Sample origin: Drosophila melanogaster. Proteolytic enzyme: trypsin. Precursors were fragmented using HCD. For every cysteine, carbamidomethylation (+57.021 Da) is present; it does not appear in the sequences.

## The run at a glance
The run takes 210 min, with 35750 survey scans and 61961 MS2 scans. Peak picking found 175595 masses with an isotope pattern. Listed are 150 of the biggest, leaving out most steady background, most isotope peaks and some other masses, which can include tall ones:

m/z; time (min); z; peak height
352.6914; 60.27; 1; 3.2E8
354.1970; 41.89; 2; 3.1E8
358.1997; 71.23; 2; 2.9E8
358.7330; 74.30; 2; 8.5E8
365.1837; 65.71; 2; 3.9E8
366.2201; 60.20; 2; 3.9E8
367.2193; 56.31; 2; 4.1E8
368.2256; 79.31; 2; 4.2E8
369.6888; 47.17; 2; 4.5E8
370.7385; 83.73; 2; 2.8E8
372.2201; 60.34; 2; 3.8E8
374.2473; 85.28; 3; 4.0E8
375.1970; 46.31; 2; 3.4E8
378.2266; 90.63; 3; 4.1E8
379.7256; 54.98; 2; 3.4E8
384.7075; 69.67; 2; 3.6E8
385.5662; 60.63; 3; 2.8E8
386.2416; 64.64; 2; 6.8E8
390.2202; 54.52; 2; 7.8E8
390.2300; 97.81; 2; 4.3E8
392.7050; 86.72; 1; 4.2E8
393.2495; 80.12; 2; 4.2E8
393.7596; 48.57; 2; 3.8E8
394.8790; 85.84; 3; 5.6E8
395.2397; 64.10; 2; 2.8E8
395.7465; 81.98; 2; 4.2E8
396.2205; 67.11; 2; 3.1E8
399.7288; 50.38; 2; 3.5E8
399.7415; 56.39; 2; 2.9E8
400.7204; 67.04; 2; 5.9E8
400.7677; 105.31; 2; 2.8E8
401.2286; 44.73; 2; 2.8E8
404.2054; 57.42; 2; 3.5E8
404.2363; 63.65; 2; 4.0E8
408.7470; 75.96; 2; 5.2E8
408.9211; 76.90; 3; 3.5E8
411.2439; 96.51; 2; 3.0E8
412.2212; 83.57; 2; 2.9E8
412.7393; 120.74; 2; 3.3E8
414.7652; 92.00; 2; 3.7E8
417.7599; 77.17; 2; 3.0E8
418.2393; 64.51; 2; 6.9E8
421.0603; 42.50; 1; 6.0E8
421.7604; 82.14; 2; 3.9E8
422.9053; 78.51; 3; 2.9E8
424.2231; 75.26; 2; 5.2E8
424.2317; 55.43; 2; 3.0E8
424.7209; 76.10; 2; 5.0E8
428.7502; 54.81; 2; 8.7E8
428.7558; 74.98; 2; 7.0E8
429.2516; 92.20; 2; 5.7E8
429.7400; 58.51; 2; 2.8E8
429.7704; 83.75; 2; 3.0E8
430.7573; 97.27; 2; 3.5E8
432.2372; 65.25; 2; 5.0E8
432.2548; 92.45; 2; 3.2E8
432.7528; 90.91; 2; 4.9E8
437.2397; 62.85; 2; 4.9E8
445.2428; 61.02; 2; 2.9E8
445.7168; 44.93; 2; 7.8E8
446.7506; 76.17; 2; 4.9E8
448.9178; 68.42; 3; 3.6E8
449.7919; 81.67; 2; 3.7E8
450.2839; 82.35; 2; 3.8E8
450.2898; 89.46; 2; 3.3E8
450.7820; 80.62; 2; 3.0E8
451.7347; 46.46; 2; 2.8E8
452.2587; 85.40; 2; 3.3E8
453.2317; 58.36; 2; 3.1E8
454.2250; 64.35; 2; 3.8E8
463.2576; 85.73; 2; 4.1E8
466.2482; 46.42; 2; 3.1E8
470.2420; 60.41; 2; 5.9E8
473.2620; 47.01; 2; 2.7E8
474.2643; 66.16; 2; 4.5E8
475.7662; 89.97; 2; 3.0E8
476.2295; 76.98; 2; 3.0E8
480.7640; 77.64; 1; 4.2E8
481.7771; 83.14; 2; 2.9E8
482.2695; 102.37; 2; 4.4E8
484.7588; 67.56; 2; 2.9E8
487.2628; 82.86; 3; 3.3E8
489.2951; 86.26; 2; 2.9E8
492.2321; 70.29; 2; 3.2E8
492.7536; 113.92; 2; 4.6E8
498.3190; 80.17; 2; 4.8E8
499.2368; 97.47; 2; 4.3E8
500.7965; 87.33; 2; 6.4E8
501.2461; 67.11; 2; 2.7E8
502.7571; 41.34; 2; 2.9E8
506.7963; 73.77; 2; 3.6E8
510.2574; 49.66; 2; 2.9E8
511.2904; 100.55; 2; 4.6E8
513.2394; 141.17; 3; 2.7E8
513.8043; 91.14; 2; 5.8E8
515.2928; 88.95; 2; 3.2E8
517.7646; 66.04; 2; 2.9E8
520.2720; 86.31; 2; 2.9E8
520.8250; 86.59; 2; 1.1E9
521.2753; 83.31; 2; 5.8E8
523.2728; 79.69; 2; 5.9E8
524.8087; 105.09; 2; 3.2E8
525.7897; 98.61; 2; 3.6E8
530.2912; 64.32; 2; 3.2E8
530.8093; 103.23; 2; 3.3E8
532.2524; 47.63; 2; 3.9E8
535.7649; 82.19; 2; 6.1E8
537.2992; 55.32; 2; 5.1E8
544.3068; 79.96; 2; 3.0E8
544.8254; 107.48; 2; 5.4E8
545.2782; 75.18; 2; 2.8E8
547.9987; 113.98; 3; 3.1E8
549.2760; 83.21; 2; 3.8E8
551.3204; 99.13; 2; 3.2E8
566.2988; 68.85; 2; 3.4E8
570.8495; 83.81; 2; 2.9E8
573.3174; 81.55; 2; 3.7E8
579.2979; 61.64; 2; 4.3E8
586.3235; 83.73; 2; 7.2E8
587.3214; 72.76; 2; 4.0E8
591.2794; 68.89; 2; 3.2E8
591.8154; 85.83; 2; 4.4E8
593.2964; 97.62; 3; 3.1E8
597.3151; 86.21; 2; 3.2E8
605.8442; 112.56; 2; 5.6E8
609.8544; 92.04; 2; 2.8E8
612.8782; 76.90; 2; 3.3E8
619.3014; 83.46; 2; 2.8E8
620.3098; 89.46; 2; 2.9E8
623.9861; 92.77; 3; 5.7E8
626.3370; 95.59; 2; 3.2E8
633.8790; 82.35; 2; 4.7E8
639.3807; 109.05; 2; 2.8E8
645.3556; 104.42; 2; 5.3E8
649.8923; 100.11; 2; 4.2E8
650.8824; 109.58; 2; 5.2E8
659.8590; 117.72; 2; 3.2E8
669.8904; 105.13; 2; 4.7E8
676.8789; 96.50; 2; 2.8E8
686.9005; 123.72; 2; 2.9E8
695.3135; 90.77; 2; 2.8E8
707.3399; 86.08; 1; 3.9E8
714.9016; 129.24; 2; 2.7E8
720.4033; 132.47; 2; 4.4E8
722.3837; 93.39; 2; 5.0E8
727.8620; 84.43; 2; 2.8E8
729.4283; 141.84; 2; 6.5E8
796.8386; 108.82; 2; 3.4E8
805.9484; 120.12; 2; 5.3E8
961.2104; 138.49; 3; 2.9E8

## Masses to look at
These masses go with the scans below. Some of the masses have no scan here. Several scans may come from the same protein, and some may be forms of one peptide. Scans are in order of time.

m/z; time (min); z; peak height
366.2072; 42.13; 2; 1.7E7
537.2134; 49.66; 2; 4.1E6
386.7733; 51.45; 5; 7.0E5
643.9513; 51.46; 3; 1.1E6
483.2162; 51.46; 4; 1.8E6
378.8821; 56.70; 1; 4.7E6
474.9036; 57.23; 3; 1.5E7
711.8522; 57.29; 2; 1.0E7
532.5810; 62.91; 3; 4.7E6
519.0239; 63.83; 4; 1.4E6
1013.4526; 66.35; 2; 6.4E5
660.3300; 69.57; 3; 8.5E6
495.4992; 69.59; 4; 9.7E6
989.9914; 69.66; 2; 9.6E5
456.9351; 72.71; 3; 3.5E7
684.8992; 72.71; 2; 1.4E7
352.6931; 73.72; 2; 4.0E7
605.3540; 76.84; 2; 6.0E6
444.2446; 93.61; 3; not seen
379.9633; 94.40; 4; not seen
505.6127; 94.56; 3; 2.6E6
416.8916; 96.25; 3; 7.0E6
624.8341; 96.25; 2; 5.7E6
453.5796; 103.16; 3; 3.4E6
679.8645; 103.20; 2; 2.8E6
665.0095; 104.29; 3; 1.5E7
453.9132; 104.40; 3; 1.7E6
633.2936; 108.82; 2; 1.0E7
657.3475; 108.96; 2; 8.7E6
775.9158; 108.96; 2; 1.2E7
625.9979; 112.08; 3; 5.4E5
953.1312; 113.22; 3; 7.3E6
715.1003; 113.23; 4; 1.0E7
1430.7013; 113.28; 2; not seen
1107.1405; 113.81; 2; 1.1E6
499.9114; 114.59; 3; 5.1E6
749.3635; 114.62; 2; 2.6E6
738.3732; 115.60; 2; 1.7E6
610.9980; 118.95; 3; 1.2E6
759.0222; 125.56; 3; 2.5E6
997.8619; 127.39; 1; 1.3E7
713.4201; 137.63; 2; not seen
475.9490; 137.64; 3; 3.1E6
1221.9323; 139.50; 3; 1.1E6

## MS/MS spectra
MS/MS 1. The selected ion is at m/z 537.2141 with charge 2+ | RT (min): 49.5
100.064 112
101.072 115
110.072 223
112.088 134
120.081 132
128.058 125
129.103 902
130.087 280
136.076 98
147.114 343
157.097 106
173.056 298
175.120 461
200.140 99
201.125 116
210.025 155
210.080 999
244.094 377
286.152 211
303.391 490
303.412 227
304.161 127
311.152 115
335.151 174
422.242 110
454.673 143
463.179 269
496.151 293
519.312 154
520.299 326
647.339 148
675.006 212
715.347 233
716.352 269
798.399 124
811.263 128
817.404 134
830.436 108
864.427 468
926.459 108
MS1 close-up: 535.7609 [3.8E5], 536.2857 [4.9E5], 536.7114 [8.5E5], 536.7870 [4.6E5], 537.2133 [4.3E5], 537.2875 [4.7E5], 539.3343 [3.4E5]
Interpretation: no reliable match

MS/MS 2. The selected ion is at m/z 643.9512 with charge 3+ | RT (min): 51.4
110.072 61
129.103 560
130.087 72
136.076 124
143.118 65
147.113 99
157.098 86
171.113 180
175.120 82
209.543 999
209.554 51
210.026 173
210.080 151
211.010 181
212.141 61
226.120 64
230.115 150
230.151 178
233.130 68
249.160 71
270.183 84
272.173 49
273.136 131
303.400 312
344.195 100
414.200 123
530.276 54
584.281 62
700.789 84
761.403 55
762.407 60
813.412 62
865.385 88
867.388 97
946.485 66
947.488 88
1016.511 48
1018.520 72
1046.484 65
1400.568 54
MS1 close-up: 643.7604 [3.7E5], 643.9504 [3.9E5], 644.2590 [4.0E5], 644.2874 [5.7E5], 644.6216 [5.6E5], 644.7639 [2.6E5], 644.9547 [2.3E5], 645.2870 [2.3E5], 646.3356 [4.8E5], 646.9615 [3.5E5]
Interpretation: TKNWPYCDGSHGEHNK
Confidence in the match: good
Other possibilities: none close
Peak identities: y1 = 147.113, y5 = 584.281, y12 = 1400.568, y12²⁺ = 700.789, b2 = 230.151, b3 = 344.195, b4 = 530.276, y1-H2O = 129.103, y1-NH3 = 130.087, b2-H2O = 212.141, immonium H = 110.072, immonium Y = 136.076

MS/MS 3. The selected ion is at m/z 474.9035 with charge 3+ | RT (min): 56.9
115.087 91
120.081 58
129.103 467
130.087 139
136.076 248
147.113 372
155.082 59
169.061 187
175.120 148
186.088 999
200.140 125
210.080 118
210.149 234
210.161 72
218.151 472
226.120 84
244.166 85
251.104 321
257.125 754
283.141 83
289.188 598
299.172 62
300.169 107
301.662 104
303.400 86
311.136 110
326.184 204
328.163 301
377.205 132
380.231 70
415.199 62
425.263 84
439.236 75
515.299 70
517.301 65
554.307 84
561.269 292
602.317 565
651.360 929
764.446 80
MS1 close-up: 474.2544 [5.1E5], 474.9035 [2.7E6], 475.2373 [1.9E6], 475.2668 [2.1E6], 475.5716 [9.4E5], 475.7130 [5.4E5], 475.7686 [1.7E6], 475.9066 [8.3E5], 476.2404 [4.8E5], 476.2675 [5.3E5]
Interpretation: DYKPGPYPQTEK
Confidence in the match: good
Other possibilities: none close
Peak identities: y1 = 147.113, y3 = 377.205, y5 = 602.317, y5²⁺ = 301.662, b5 = 561.269, y1-H2O = 129.103, y1-NH3 = 130.087, a2 = 251.104, internal KPGP = 380.231, internal PGPY = 415.199, immonium Y = 136.076

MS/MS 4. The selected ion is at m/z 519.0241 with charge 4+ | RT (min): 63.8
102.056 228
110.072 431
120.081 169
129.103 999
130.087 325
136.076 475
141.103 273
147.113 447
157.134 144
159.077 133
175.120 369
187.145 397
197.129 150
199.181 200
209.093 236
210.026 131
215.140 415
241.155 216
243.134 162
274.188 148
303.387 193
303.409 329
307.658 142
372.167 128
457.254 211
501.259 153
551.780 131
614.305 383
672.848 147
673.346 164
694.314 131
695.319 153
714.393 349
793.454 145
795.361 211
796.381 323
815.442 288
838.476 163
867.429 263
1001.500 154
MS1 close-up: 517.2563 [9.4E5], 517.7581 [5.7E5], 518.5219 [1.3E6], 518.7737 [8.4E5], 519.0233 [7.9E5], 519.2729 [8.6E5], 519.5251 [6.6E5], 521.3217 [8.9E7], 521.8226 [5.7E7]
Interpretation: NKAYHLLETGETGERPQK with an M+2 precursor
Confidence in the match: good
Other possibilities: none close
Peak identities: y1 = 147.113, y6 = 714.393, y7 = 815.442, y9 = 1001.500, y9²⁺ = 501.259, y10²⁺ = 551.780, y12²⁺ = 672.848, b5 = 614.305, b5²⁺ = 307.658, b6³⁺ = 243.134, y1-H2O = 129.103, y1-NH3 = 130.087, internal AYH = 372.167, immonium E = 102.056, immonium H = 110.072, immonium Y = 136.076, y12²⁺ iso1 = 673.346

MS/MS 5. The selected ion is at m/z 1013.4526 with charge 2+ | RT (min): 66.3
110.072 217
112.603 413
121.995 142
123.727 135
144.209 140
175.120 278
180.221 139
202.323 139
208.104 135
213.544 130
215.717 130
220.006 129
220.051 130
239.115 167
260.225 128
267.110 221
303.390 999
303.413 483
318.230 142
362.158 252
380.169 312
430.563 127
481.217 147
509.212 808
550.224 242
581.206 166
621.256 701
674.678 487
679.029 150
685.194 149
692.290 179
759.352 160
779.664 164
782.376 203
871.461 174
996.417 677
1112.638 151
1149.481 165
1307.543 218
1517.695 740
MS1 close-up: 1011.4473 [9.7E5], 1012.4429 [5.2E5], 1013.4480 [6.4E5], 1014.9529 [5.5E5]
Interpretation: NQHEPISADHDLYSEDR
Confidence in the match: good
Other possibilities: none close
Peak identities: y1 = 175.120, y6 = 782.376, y9 = 1149.481, y11 = 1307.543, y13 = 1517.695, y13²⁺ = 759.352, b3 = 380.169, b4 = 509.212, b3-H2O = 362.158, a4 = 481.217, immonium H = 110.072

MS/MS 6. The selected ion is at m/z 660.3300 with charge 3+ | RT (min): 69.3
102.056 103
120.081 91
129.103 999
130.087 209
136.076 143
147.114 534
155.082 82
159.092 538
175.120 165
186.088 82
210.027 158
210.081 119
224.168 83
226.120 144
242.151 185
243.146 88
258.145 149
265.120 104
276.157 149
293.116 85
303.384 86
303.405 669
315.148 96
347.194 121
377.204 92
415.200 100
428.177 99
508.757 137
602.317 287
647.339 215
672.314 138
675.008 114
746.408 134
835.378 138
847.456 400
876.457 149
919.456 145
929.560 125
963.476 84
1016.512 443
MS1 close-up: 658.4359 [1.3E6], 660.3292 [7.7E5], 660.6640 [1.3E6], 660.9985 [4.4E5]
Against scan 3, this peptide measures about 556.28 Da heavier. Shared peaks include scan 3's y1, y3 and y5.
Interpretation: AGWNKDYKPGPYPQTEK
Confidence in the match: firm
Other possibilities: none close
Peak identities: y1 = 147.114, y2 = 276.157, y3 = 377.204, y5 = 602.317, y8 = 919.456, y9 = 1016.512, y9²⁺ = 508.757, b3 = 315.148, b6 = 672.314, b7 = 835.378, b8 = 963.476, y1-H2O = 129.103, y1-NH3 = 130.087, y2-H2O = 258.145, internal PG = 155.082, internal PQ = 226.120, internal NK = 243.146, internal PGPY = 415.200, immonium E = 102.056, immonium Y = 136.076, immonium W = 159.092

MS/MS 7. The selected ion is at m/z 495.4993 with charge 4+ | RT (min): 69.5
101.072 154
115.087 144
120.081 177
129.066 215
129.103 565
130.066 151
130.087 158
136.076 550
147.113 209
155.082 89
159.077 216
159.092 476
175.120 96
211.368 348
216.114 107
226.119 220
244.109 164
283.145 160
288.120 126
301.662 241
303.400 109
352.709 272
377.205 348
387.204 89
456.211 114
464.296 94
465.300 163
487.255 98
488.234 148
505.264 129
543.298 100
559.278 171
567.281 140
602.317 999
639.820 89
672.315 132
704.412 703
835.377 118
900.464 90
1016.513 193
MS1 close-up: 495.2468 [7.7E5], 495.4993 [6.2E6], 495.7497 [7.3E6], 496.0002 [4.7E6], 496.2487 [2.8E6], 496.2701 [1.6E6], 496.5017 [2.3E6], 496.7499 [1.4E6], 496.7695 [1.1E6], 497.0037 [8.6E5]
Same neutral mass as scan 6, at another charge and at about the same time. The peaks in common include scan 6's b6, b7, y1, y3, y5 and y9.
Interpretation: AGWNKDYKPGPYPQTEK
Confidence in the match: firm
Other possibilities: none close
Peak identities: y1 = 147.113, y3 = 377.205, y4 = 505.264, y5 = 602.317, y5²⁺ = 301.662, y9 = 1016.513, b2 = 129.066, b6 = 672.315, b7 = 835.377, b10²⁺ = 559.278, y1-H2O = 129.103, y1-NH3 = 130.087, y4-H2O = 487.255, y4-NH3 = 488.234, a2 = 101.072, internal PG = 155.082, internal GW-CO = 216.114, internal PQ = 226.119, internal GW = 244.109, internal PQTE = 456.211, immonium Y = 136.076, immonium W = 159.092

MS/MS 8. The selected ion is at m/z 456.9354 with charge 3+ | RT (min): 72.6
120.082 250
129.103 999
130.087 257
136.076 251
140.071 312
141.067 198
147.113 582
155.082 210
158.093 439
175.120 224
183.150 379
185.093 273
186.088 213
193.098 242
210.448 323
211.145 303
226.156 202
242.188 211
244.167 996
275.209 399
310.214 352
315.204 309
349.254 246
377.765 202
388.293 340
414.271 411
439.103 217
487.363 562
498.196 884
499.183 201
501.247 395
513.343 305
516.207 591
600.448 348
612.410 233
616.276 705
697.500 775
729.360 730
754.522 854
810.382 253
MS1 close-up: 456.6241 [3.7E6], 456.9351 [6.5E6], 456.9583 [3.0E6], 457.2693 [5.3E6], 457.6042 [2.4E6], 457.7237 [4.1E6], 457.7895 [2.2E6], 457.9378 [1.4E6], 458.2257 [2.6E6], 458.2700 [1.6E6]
Interpretation: QTGDNVGPIVIKK
Confidence in the match: firm
Other possibilities: none close
Peak identities: y1 = 147.113, y2 = 275.209, y3 = 388.293, y4 = 487.363, y5 = 600.448, y6 = 697.500, y6²⁺ = 349.254, y7 = 754.522, y7²⁺ = 377.765, b5 = 516.207, y1-H2O = 129.103, y1-NH3 = 130.087, b5-H2O = 498.196, b5-NH3 = 499.183, internal PIV = 310.214
Looks chimeric with: NFRKPLVVVAPK/3 at m/z 456.62, with y2 = 244.167, y3 = 315.204, y4 = 414.271, y5 = 513.343, y6 = 612.410

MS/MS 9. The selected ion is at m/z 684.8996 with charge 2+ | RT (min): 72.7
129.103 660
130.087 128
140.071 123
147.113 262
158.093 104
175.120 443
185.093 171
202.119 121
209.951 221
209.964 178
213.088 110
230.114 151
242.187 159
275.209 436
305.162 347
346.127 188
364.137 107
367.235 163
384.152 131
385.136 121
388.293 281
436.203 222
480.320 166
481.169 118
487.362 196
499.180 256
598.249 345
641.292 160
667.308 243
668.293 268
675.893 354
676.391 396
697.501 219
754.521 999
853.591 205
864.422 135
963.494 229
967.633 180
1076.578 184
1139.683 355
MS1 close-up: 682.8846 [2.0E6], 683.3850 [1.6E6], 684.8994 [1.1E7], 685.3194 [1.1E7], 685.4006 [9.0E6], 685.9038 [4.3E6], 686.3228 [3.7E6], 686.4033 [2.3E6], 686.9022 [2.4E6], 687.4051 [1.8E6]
Same neutral mass as scan 8, at another charge and at about the same time. Recurring here: scan 8's y1, y2, y3, y4, y6 and y7.
Interpretation: QTGDNVGPIVIKK
Confidence in the match: firm
Other possibilities: none close
Peak identities: y1 = 147.113, y2 = 275.209, y3 = 388.293, y4 = 487.362, y6 = 697.501, y7 = 754.521, y8 = 853.591, y9 = 967.633, y11 = 1139.683, b2 = 230.114, y1-H2O = 129.103, y1-NH3 = 130.087, b2-NH3 = 213.088, b4-H2O = 384.152, b4-NH3 = 385.136, b5-NH3 = 499.180, b6-NH3 = 598.249, b9-H2O = 864.422, b10-H2O = 963.494, b11-H2O = 1076.578, a2 = 202.119, prec-H2O²⁺ = 675.893, prec-NH3²⁺ = 676.391, internal IK = 242.187, internal VGPI = 367.235

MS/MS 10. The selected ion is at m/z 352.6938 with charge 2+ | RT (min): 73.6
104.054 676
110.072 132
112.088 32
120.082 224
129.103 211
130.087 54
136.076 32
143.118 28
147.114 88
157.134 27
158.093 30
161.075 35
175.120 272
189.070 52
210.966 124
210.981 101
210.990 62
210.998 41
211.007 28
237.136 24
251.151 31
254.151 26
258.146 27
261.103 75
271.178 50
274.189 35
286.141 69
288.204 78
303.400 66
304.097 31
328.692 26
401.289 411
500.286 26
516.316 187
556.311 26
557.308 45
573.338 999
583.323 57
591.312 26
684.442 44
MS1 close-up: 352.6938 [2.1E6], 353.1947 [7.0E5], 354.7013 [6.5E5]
Interpretation: MGIGQAK
Confidence in the match: fair
Other possibilities: none close
Peak identities: y1 = 147.114, y5 = 516.316, y6 = 573.338, b2 = 189.070, y1-H2O = 129.103, y1-NH3 = 130.087, y6-NH3 = 556.311, a2 = 161.075, immonium M = 104.054

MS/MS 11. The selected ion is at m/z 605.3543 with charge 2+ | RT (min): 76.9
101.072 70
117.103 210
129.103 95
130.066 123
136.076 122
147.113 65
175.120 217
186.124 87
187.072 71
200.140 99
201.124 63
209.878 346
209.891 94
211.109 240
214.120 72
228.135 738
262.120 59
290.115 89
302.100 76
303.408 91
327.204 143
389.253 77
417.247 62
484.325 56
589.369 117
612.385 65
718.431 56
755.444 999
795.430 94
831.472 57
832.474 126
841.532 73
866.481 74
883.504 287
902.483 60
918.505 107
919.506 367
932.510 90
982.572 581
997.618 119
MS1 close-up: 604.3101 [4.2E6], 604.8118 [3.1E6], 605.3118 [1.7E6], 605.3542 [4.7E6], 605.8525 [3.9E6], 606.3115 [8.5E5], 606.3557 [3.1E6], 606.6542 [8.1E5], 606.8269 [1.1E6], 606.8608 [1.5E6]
Interpretation: VQVQPQIIER
Confidence in the match: firm
Other possibilities: none close
Peak identities: y1 = 175.120, y3 = 417.247, y6 = 755.444, y7 = 883.504, y8 = 982.572, b2 = 228.135, b3 = 327.204, y7-NH3 = 866.481, b2-NH3 = 211.109, a2 = 200.140, immonium Q = 101.072

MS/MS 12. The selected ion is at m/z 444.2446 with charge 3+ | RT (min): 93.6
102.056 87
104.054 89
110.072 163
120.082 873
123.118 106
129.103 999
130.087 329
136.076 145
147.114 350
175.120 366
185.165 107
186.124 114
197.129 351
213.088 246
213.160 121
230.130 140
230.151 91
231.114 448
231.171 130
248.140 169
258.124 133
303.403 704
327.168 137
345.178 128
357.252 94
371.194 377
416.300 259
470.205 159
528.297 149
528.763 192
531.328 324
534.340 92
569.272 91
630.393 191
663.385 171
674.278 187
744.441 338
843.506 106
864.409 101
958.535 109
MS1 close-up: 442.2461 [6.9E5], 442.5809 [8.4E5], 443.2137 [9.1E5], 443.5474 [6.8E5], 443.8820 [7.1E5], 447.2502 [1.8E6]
Interpretation: QFPDVNVDKLR
Confidence in the match: firm
Other possibilities: none close
Peak identities: y1 = 175.120, y3 = 416.300, y4 = 531.328, y5 = 630.393, y6 = 744.441, y7 = 843.506, y8 = 958.535, y9²⁺ = 528.297, b2-H2O = 258.124, b4-H2O = 470.205, b5-H2O = 569.272, a2 = 248.140, immonium F = 120.082

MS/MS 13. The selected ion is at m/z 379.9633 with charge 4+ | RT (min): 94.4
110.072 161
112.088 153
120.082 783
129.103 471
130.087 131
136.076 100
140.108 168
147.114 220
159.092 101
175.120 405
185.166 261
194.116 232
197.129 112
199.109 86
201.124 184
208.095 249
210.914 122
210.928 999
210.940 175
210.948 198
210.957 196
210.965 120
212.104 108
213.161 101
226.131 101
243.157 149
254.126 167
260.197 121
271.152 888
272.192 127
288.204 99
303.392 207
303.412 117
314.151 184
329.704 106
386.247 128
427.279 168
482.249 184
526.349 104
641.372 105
Interpretation: RNPNFDLDVLRR with an M+2 precursor
Confidence in the match: firm
Other possibilities: none close
Peak identities: y1 = 175.120, y4²⁺ = 272.192, y5²⁺ = 329.704, y6²⁺ = 386.247, b2 = 271.152, b4 = 482.249, y3-NH3 = 427.279, y4-NH3 = 526.349, y5-NH3 = 641.372, b2-NH3 = 254.126, a2 = 243.157, immonium R-NH3 = 112.088, immonium F = 120.082

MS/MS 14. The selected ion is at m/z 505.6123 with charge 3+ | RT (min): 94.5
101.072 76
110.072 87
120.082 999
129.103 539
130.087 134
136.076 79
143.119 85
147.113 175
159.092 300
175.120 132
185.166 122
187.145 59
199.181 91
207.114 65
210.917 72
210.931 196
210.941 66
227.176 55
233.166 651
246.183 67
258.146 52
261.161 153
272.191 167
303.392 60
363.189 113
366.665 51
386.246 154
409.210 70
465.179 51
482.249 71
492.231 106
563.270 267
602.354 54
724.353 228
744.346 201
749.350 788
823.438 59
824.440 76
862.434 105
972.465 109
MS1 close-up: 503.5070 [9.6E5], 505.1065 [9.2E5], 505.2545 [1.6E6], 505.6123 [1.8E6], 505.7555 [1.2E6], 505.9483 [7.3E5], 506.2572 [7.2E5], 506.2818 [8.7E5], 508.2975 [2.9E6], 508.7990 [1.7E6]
Interpretation: RNPNFDLDVLRR
Confidence in the match: good
Other possibilities: none close
Peak identities: y1 = 175.120, y4²⁺ = 272.191, y6²⁺ = 386.246, b4 = 482.249, b6 = 744.346, b8 = 972.465, immonium F = 120.082

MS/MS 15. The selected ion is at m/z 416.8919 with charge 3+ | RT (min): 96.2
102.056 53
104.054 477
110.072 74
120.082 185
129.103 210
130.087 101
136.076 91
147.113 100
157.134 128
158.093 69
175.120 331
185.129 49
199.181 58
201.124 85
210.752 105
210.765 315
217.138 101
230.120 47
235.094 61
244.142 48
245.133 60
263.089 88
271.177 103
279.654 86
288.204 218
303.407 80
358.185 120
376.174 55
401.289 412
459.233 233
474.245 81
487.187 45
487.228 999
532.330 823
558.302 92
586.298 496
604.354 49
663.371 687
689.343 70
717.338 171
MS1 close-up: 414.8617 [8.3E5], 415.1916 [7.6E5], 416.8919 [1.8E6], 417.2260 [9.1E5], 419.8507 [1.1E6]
Interpretation: SRNEVMMILR
Confidence in the match: firm
Other possibilities: none close
Peak identities: y1 = 175.120, y2 = 288.204, y3 = 401.289, y4 = 532.330, y5 = 663.371, b2 = 244.142, b3 = 358.185, b4 = 487.228, b5 = 586.298, b6 = 717.338, y1-NH3 = 158.093, y2-NH3 = 271.177, a4 = 459.233, a5 = 558.302, a6 = 689.343, internal MI-CO = 217.138, internal MM-CO = 235.094, internal MI = 245.133, internal MM = 263.089, internal MMI = 376.174, immonium E = 102.056, immonium M = 104.054

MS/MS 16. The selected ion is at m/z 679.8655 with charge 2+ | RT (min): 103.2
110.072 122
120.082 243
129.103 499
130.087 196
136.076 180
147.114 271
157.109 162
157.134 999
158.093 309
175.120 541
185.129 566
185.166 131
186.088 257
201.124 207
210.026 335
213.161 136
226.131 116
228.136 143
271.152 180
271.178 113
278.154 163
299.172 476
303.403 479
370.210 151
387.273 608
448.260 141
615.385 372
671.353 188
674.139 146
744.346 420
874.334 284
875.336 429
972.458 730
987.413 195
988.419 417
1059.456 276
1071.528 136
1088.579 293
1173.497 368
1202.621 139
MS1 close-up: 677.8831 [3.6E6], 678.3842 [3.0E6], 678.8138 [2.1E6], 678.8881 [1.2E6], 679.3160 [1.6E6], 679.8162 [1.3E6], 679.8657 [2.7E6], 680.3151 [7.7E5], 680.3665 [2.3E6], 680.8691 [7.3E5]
Against scan 14, this peptide measures about 156.10 Da lighter. The peaks in common include scan 14's b6, b8 and y1.
Interpretation: RNPNFDLDVLR
Confidence in the match: firm
Other possibilities: none close
Peak identities: y1 = 175.120, y3 = 387.273, y5 = 615.385, y9 = 1088.579, y10 = 1202.621, b2 = 271.152, b6 = 744.346, b8 = 972.458, b9 = 1071.528, y1-H2O = 157.109, y1-NH3 = 158.093, y2-NH3 = 271.178, prec-NH3²⁺ = 671.353, immonium F = 120.082

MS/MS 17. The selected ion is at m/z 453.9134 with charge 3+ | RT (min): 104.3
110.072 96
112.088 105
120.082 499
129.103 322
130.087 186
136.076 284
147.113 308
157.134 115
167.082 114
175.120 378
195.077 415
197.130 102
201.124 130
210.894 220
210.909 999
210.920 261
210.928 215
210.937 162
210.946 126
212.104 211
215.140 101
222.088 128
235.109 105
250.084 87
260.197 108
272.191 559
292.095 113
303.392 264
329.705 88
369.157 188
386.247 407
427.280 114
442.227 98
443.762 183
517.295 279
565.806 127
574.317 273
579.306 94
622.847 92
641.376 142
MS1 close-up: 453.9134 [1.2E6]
Interpretation: NPNFDLDVLRR with an M+1 precursor
Confidence in the match: firm
Other possibilities: none close
Peak identities: y1 = 175.120, y4²⁺ = 272.191, y5²⁺ = 329.705, y6²⁺ = 386.247, y7²⁺ = 443.762, y8²⁺ = 517.295, y9²⁺ = 574.317, y10²⁺ = 622.847, b2 = 212.104, y3-NH3 = 427.280, y5-NH3 = 641.376, y9-NH3²⁺ = 565.806, b2-NH3 = 195.077, immonium R-NH3 = 112.088, immonium F = 120.082

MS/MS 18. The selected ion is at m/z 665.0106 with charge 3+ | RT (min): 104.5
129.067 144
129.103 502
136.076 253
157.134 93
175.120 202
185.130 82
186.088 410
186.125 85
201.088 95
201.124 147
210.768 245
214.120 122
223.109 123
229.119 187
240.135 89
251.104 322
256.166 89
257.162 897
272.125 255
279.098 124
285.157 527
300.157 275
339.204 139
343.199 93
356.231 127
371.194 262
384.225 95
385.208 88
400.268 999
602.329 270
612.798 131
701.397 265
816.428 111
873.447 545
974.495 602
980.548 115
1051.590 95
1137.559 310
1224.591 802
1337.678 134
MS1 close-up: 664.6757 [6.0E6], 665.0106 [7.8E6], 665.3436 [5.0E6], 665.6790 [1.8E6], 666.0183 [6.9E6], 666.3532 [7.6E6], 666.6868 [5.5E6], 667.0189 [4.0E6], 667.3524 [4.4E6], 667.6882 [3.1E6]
Interpretation: AGGVVEAAISYTGDVSDPKR with an M+1 precursor
Confidence in the match: good
Other possibilities: none close
Peak identities: y1 = 175.120, y3 = 400.268, y5 = 602.329, y6 = 701.397, y7 = 816.428, y8 = 873.447, y9 = 974.495, y10 = 1137.559, y11 = 1224.591, y11²⁺ = 612.798, y12 = 1337.678, b2 = 129.067, b3 = 186.088, b4 = 285.157, b5 = 384.225, a4 = 257.162, a5 = 356.231, internal AI-CO = 157.134, internal AI = 185.130, internal EA = 201.088, internal IS = 201.124, internal GGV = 214.120, internal SY-CO = 223.109, internal VE = 229.119, internal SY = 251.104, internal GVV = 256.166, internal EAA = 272.125, internal VEA = 300.157, internal AAIS = 343.199, internal VEAA = 371.194, internal GVVE = 385.208, immonium Y = 136.076

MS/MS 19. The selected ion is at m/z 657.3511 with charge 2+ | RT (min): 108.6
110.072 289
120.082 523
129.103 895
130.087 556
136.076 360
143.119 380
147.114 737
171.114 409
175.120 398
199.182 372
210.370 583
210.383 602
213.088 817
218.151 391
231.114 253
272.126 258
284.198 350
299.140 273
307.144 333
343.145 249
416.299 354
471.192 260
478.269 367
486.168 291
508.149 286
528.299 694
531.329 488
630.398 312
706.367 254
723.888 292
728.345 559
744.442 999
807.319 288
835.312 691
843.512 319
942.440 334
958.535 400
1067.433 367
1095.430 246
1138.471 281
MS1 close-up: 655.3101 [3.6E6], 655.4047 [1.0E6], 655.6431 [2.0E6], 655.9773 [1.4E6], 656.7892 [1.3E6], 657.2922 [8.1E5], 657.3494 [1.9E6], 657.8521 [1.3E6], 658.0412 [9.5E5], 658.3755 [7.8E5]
Compared with scan 12, this peptide measures about 17.02 Da lighter. Shared peaks include scan 12's y1, y3, y4, y5, y6, y7, y8 and y9²⁺.
Interpretation: [-17.0265]-QFPDVNVDKLR
Confidence in the match: firm
Other possibilities: none close
Peak identities: y1 = 175.120, y3 = 416.299, y4 = 531.329, y5 = 630.398, y6 = 744.442, y7 = 843.512, y8 = 958.535, y9²⁺ = 528.299, b4 = 471.192, a2 = 231.114, immonium F = 120.082

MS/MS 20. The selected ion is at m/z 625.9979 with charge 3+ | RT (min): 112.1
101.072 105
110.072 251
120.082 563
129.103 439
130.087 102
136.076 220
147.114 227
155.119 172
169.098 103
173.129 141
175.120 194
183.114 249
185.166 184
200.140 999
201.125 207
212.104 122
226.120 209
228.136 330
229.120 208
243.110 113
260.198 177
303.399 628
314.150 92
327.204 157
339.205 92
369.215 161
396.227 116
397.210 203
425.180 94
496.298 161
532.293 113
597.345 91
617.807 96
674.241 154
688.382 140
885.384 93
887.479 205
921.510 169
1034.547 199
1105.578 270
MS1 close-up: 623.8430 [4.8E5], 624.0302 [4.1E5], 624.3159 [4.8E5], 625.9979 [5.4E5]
Interpretation: NLVEAGNAAFAQGVHTFK with an M+2 precursor
Confidence in the match: good
Other possibilities: none close
Peak identities: y1 = 147.114, y4 = 532.293, y6 = 688.382, y8 = 887.479, y9 = 1034.547, y10 = 1105.578, b2 = 228.136, b3 = 327.204, y1-H2O = 129.103, y1-NH3 = 130.087, a2 = 200.140, internal VE-CO = 201.125, internal VE = 229.120, internal AGN = 243.110, internal AGNA = 314.150, immonium Q = 101.072, immonium H = 110.072, immonium F = 120.082

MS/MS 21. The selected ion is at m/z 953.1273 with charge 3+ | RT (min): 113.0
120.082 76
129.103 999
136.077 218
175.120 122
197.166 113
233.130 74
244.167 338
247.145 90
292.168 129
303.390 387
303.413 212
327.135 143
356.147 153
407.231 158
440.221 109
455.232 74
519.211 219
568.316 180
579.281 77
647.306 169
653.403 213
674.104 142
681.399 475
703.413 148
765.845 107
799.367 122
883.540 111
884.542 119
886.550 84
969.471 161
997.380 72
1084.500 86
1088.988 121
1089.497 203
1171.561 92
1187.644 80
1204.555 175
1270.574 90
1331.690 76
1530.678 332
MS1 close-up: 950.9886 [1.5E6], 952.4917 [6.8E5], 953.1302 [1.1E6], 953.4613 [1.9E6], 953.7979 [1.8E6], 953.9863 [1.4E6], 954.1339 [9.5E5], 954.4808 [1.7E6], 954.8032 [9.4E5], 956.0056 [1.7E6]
Interpretation: KYYLLPEEYKPYADDGLGYGDYPK
Confidence in the match: firm
Other possibilities: none close
Peak identities: y2 = 244.167, y3 = 407.231, y5 = 579.281, y7 = 799.367, y9 = 969.471, y10 = 1084.500, y12 = 1270.574, y14 = 1530.678, y14²⁺ = 765.845, y19²⁺ = 1088.988, b2 = 292.168, b3 = 455.232, b4 = 568.316, b5 = 681.399, y1-H2O = 129.103, a5 = 653.403, internal PEE = 356.147, internal YYL = 440.221, internal PEEY = 519.211, internal PEEYK = 647.306, immonium Y = 136.077, y19²⁺ iso1 = 1089.497

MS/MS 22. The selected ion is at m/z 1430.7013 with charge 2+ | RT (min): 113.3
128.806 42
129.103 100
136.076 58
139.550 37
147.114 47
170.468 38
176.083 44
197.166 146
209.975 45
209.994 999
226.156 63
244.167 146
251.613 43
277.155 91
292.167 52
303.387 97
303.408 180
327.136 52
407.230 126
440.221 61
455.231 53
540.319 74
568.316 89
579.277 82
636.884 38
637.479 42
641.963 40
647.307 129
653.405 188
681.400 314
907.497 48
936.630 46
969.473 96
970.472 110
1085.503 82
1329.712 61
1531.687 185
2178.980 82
Interpretation: KYYLLPEEYKPYADDGLGYGDYPK with an M+3 precursor
Confidence in the match: good
Other possibilities: none close
Peak identities: y1 = 147.114, y2 = 244.167, y3 = 407.230, y5 = 579.277, y9 = 969.473, b2 = 292.167, b3 = 455.231, b4 = 568.316, b5 = 681.400, b7 = 907.497, y1-H2O = 129.103, y2-H2O = 226.156, a4 = 540.319, a5 = 653.405, internal YYL = 440.221, internal PEEYK = 647.307, immonium Y = 136.076, y9 iso1 = 970.472

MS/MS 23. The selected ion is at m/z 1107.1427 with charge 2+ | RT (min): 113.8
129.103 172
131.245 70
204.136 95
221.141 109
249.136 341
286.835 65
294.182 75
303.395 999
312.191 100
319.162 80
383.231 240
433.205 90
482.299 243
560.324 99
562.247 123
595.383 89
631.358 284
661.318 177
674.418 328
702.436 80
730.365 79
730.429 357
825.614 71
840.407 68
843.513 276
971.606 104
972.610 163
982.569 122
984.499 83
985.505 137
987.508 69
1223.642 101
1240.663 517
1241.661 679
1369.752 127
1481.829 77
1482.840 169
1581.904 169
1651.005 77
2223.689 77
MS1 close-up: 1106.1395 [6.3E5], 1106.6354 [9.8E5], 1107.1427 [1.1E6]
Interpretation: unidentified

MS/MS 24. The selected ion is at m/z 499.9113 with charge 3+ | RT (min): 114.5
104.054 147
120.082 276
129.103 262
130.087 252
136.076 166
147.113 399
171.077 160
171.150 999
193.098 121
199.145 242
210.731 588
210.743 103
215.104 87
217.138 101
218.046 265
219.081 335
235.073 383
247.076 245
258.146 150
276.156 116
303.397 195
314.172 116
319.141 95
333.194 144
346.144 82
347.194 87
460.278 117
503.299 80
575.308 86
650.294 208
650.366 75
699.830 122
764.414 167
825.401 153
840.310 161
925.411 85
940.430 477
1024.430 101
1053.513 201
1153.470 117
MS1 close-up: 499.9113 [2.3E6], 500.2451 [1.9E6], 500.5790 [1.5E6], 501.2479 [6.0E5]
Interpretation: VVDMIDVEDIAEK + a sodium ion in place of a proton (+21.982 Da) (site open)
Confidence in the match: good
Other possibilities: none close
Peak identities: y1 = 147.113, y2 = 276.156, y3 = 347.194, y4 = 460.278, y5 = 575.308, y7 = 825.401, y8 = 940.430, y9 = 1053.513, y11²⁺ = 650.294, y12²⁺ = 699.830, b2 = 199.145, b3 = 314.172, y1-H2O = 129.103, y1-NH3 = 130.087, y2-H2O = 258.146, a2 = 171.150, internal VD = 215.104, internal DM-CO = 219.081, internal DM = 247.076, internal VDM = 346.144, immonium M = 104.054

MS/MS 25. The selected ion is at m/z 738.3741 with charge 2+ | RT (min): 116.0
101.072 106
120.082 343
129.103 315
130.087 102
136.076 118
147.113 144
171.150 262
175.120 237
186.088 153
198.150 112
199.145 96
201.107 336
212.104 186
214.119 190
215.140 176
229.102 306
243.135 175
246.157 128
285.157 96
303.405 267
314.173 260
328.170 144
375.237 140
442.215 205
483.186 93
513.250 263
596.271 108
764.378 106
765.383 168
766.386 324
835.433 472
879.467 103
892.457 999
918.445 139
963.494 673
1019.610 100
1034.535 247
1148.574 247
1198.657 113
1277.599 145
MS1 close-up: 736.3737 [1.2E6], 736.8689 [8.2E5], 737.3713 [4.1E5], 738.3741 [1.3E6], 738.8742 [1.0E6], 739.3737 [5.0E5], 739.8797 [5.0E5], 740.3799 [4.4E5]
Compared with scan 24, this peptide measures about 21.98 Da lighter. The peaks in common include scan 24's b2, b3 and y1. Moved by the same mass: scan 24's y8 to 918.445.
Interpretation: VVDMIDVEDIAEK
Confidence in the match: good
Other possibilities: none close
Peak identities: y1 = 147.113, y8 = 918.445, y11 = 1277.599, b2 = 199.145, b3 = 314.173, y1-H2O = 129.103, y1-NH3 = 130.087, a2 = 171.150

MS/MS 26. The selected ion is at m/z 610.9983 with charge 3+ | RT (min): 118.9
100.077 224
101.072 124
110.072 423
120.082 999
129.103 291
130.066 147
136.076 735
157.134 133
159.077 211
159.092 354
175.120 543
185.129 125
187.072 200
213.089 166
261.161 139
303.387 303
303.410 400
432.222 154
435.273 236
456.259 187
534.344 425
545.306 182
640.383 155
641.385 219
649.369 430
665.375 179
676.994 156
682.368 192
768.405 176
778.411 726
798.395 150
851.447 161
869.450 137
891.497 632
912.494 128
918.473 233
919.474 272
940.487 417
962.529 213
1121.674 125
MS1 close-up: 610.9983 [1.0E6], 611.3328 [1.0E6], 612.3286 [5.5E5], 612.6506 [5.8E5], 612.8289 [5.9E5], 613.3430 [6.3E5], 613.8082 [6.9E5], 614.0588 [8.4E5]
Interpretation: DALRPSQTAIEDVFIR
Confidence in the match: firm
Other possibilities: none close
Peak identities: y1 = 175.120, y3 = 435.273, y4 = 534.344, y5 = 649.369, y6 = 778.411, y7 = 891.497, y8 = 962.529, b2 = 187.072, b4 = 456.259, b7 = 768.405, b8 = 869.450, b9 = 940.487, b8-H2O = 851.447, a2 = 159.077, a9 = 912.494, internal AL-CO = 157.134, internal AL = 185.129, internal FI = 261.161, immonium Q = 101.072, immonium F = 120.082

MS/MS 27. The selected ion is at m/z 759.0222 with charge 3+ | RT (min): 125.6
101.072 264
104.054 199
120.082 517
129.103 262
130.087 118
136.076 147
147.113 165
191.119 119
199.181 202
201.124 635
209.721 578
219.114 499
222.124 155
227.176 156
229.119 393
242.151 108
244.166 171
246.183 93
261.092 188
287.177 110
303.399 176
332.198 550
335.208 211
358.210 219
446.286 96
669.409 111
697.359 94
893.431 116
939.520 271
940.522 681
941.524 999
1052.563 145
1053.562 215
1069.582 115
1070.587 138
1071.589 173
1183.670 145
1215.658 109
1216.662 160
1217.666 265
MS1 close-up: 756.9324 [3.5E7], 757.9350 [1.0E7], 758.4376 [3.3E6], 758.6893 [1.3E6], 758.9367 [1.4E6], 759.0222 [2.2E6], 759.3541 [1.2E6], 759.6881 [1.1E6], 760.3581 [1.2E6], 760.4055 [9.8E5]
Interpretation: DLMEFFDDKKNWSENEVK with an M+1 precursor
Confidence in the match: tentative
Other possibilities: none close
Peak identities: y1 = 147.113, y2 = 246.183, y14²⁺ = 893.431, b2 = 229.119, y1-H2O = 129.103, y1-NH3 = 130.087, a2 = 201.124, immonium M = 104.054, immonium F = 120.082

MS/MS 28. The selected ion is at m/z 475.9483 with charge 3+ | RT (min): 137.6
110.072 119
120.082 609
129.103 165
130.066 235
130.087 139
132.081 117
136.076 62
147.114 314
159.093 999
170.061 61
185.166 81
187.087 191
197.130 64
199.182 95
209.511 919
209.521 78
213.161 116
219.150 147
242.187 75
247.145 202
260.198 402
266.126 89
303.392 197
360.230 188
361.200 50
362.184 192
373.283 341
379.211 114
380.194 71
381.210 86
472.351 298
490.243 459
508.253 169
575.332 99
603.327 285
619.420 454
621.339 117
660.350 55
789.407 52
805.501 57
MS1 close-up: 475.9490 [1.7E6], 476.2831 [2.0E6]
Interpretation: ELHQLWFVLLK
Confidence in the match: firm
Other possibilities: none close
Peak identities: y1 = 147.114, y2 = 260.198, y3 = 373.283, y4 = 472.351, y5 = 619.420, y6 = 805.501, b3 = 380.194, b4 = 508.253, b5 = 621.339, y1-H2O = 129.103, y1-NH3 = 130.087, y2-H2O = 242.187, b3-H2O = 362.184, b4-H2O = 490.243, b5-H2O = 603.327, b6-H2O = 789.407, internal VL-CO = 185.166, internal VL = 213.161, internal FV-CO = 219.150, internal FV = 247.145, internal HQ = 266.126, internal FVL = 360.230, internal LHQ = 379.211, immonium H = 110.072, immonium F = 120.082, immonium W = 159.093

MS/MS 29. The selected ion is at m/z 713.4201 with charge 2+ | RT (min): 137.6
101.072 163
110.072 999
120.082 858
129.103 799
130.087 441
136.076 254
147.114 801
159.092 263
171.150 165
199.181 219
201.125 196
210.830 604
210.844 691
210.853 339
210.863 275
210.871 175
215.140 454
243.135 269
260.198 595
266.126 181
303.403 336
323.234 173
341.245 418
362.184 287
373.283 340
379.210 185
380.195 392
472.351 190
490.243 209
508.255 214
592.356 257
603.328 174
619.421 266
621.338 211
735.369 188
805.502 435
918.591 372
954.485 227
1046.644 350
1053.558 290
Same neutral mass as scan 28, in a different charge state and at about the same time. Shared peaks include that scan's b4, b5, y1, y2, y3, y4, y5 and y6.
Interpretation: ELHQLWFVLLK
Confidence in the match: firm
Other possibilities: none close
Peak identities: y1 = 147.114, y2 = 260.198, y3 = 373.283, y4 = 472.351, y5 = 619.421, y6 = 805.502, y7 = 918.591, y8 = 1046.644, y9²⁺ = 592.356, b2 = 243.135, b3 = 380.195, b4 = 508.255, b5 = 621.338, b7 = 954.485, b8 = 1053.558, y1-H2O = 129.103, y1-NH3 = 130.087, b3-H2O = 362.184, b4-H2O = 490.243, b5-H2O = 603.328, a2 = 215.140, internal HQ = 266.126, internal LHQ = 379.210, immonium Q = 101.072, immonium H = 110.072, immonium F = 120.082, immonium W = 159.092

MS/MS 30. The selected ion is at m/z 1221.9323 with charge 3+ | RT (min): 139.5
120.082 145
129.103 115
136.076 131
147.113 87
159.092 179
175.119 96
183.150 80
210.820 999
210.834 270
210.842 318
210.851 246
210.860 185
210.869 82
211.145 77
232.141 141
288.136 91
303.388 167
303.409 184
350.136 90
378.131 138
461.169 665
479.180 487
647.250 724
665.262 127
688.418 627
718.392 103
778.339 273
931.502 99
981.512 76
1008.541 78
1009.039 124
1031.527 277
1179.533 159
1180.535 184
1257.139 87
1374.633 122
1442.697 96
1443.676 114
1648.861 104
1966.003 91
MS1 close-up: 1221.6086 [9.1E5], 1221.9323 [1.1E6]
Interpretation: unidentified

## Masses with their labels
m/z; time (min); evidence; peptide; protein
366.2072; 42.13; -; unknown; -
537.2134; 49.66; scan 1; unknown; -
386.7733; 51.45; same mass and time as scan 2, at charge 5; TKNWPYCDGSHGEHNK; Cisd
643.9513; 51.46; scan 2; TKNWPYCDGSHGEHNK; Cisd
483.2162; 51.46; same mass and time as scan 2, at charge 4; TKNWPYCDGSHGEHNK; Cisd
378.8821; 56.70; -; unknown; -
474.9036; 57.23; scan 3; DYKPGPYPQTEK; RE31024p (C7LAB3)
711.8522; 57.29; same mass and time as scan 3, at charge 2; DYKPGPYPQTEK; RE31024p (C7LAB3)
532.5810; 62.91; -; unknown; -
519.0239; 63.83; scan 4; NKAYHLLETGETGERPQK with an M+2 precursor; mRpL47
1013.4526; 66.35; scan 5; NQHEPISADHDLYSEDR; RE31024p (C7LAB3)
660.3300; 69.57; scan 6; AGWNKDYKPGPYPQTEK; RE31024p (C7LAB3)
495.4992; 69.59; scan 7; AGWNKDYKPGPYPQTEK; RE31024p (C7LAB3)
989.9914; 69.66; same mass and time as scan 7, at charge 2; AGWNKDYKPGPYPQTEK; RE31024p (C7LAB3)
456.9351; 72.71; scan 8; QTGDNVGPIVIKK; Cisd
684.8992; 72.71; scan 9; QTGDNVGPIVIKK; Cisd
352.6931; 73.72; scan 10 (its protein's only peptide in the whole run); MGIGQAK (uncertain); SCP domain-containing protein (Q9VI35), if the peptide is right (rests on one peptide)
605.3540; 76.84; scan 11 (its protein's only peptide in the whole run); VQVQPQIIER; LP04239p (Q8IRB2) (rests on one peptide)
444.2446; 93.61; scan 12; QFPDVNVDKLR; mRpL47
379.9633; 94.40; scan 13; RNPNFDLDVLRR with an M+2 precursor; mRpL47
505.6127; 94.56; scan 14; RNPNFDLDVLRR; mRpL47
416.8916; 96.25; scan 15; SRNEVMMILR; mRpL47
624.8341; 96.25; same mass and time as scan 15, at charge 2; SRNEVMMILR; mRpL47
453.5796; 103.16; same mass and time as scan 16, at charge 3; RNPNFDLDVLR; mRpL47
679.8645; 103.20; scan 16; RNPNFDLDVLR; mRpL47
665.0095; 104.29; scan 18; AGGVVEAAISYTGDVSDPKR with an M+1 precursor; Pcb
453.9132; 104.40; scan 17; NPNFDLDVLRR with an M+1 precursor; mRpL47
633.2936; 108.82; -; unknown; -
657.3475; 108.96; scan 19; [-17.0265]-QFPDVNVDKLR; mRpL47
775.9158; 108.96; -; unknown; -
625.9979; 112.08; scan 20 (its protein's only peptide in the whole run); NLVEAGNAAFAQGVHTFK with an M+2 precursor; CtsK2 (rests on one peptide)
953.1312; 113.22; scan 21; KYYLLPEEYKPYADDGLGYGDYPK; RE31024p (C7LAB3)
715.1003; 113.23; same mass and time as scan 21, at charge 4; KYYLLPEEYKPYADDGLGYGDYPK; RE31024p (C7LAB3)
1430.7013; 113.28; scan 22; KYYLLPEEYKPYADDGLGYGDYPK with an M+3 precursor; RE31024p (C7LAB3)
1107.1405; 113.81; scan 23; unknown; -
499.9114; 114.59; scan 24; VVDMIDVEDIAEK + a sodium ion in place of a proton (+21.982 Da) (site open); Cisd
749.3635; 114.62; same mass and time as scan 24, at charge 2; VVDMIDVEDIAEK, carrying a sodium ion in place of a proton (+21.982 Da) at an undetermined site; Cisd
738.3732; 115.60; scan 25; VVDMIDVEDIAEK; Cisd
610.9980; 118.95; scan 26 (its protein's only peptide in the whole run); DALRPSQTAIEDVFIR; mRpS24 (rests on one peptide)
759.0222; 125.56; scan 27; DLMEFFDDKKNWSENEVK with an M+1 precursor (uncertain); mRpL47, if the peptide is right
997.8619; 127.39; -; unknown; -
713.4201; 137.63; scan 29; ELHQLWFVLLK; mRpL47
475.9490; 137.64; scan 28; ELHQLWFVLLK; mRpL47
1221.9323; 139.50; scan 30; unknown; -

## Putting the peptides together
- Scans 2, 8, 9, 24 and 25: 3 peptides of CDGSH iron-sulfur domain protein (Cisd, Q9VAM6). These scans cover residues 84-96 and 105-133 of its 133 residues.
- Scans 3, 5, 6, 7, 21 and 22: 4 peptides of RE31024p (CG3192-RB, C7LAB3). These scans cover residues 49-65, 73-96 and 120-136 of its 194 residues.
- Scans 4, 12, 13, 14, 15, 16, 17, 19, 28 and 29: 7 peptides of Large ribosomal subunit protein uL29m (mRpL47, Q8T3V6). These scans cover residues 92-102, 145-162 and 224-256 of its 271 residues. Scan 27 may belong here too.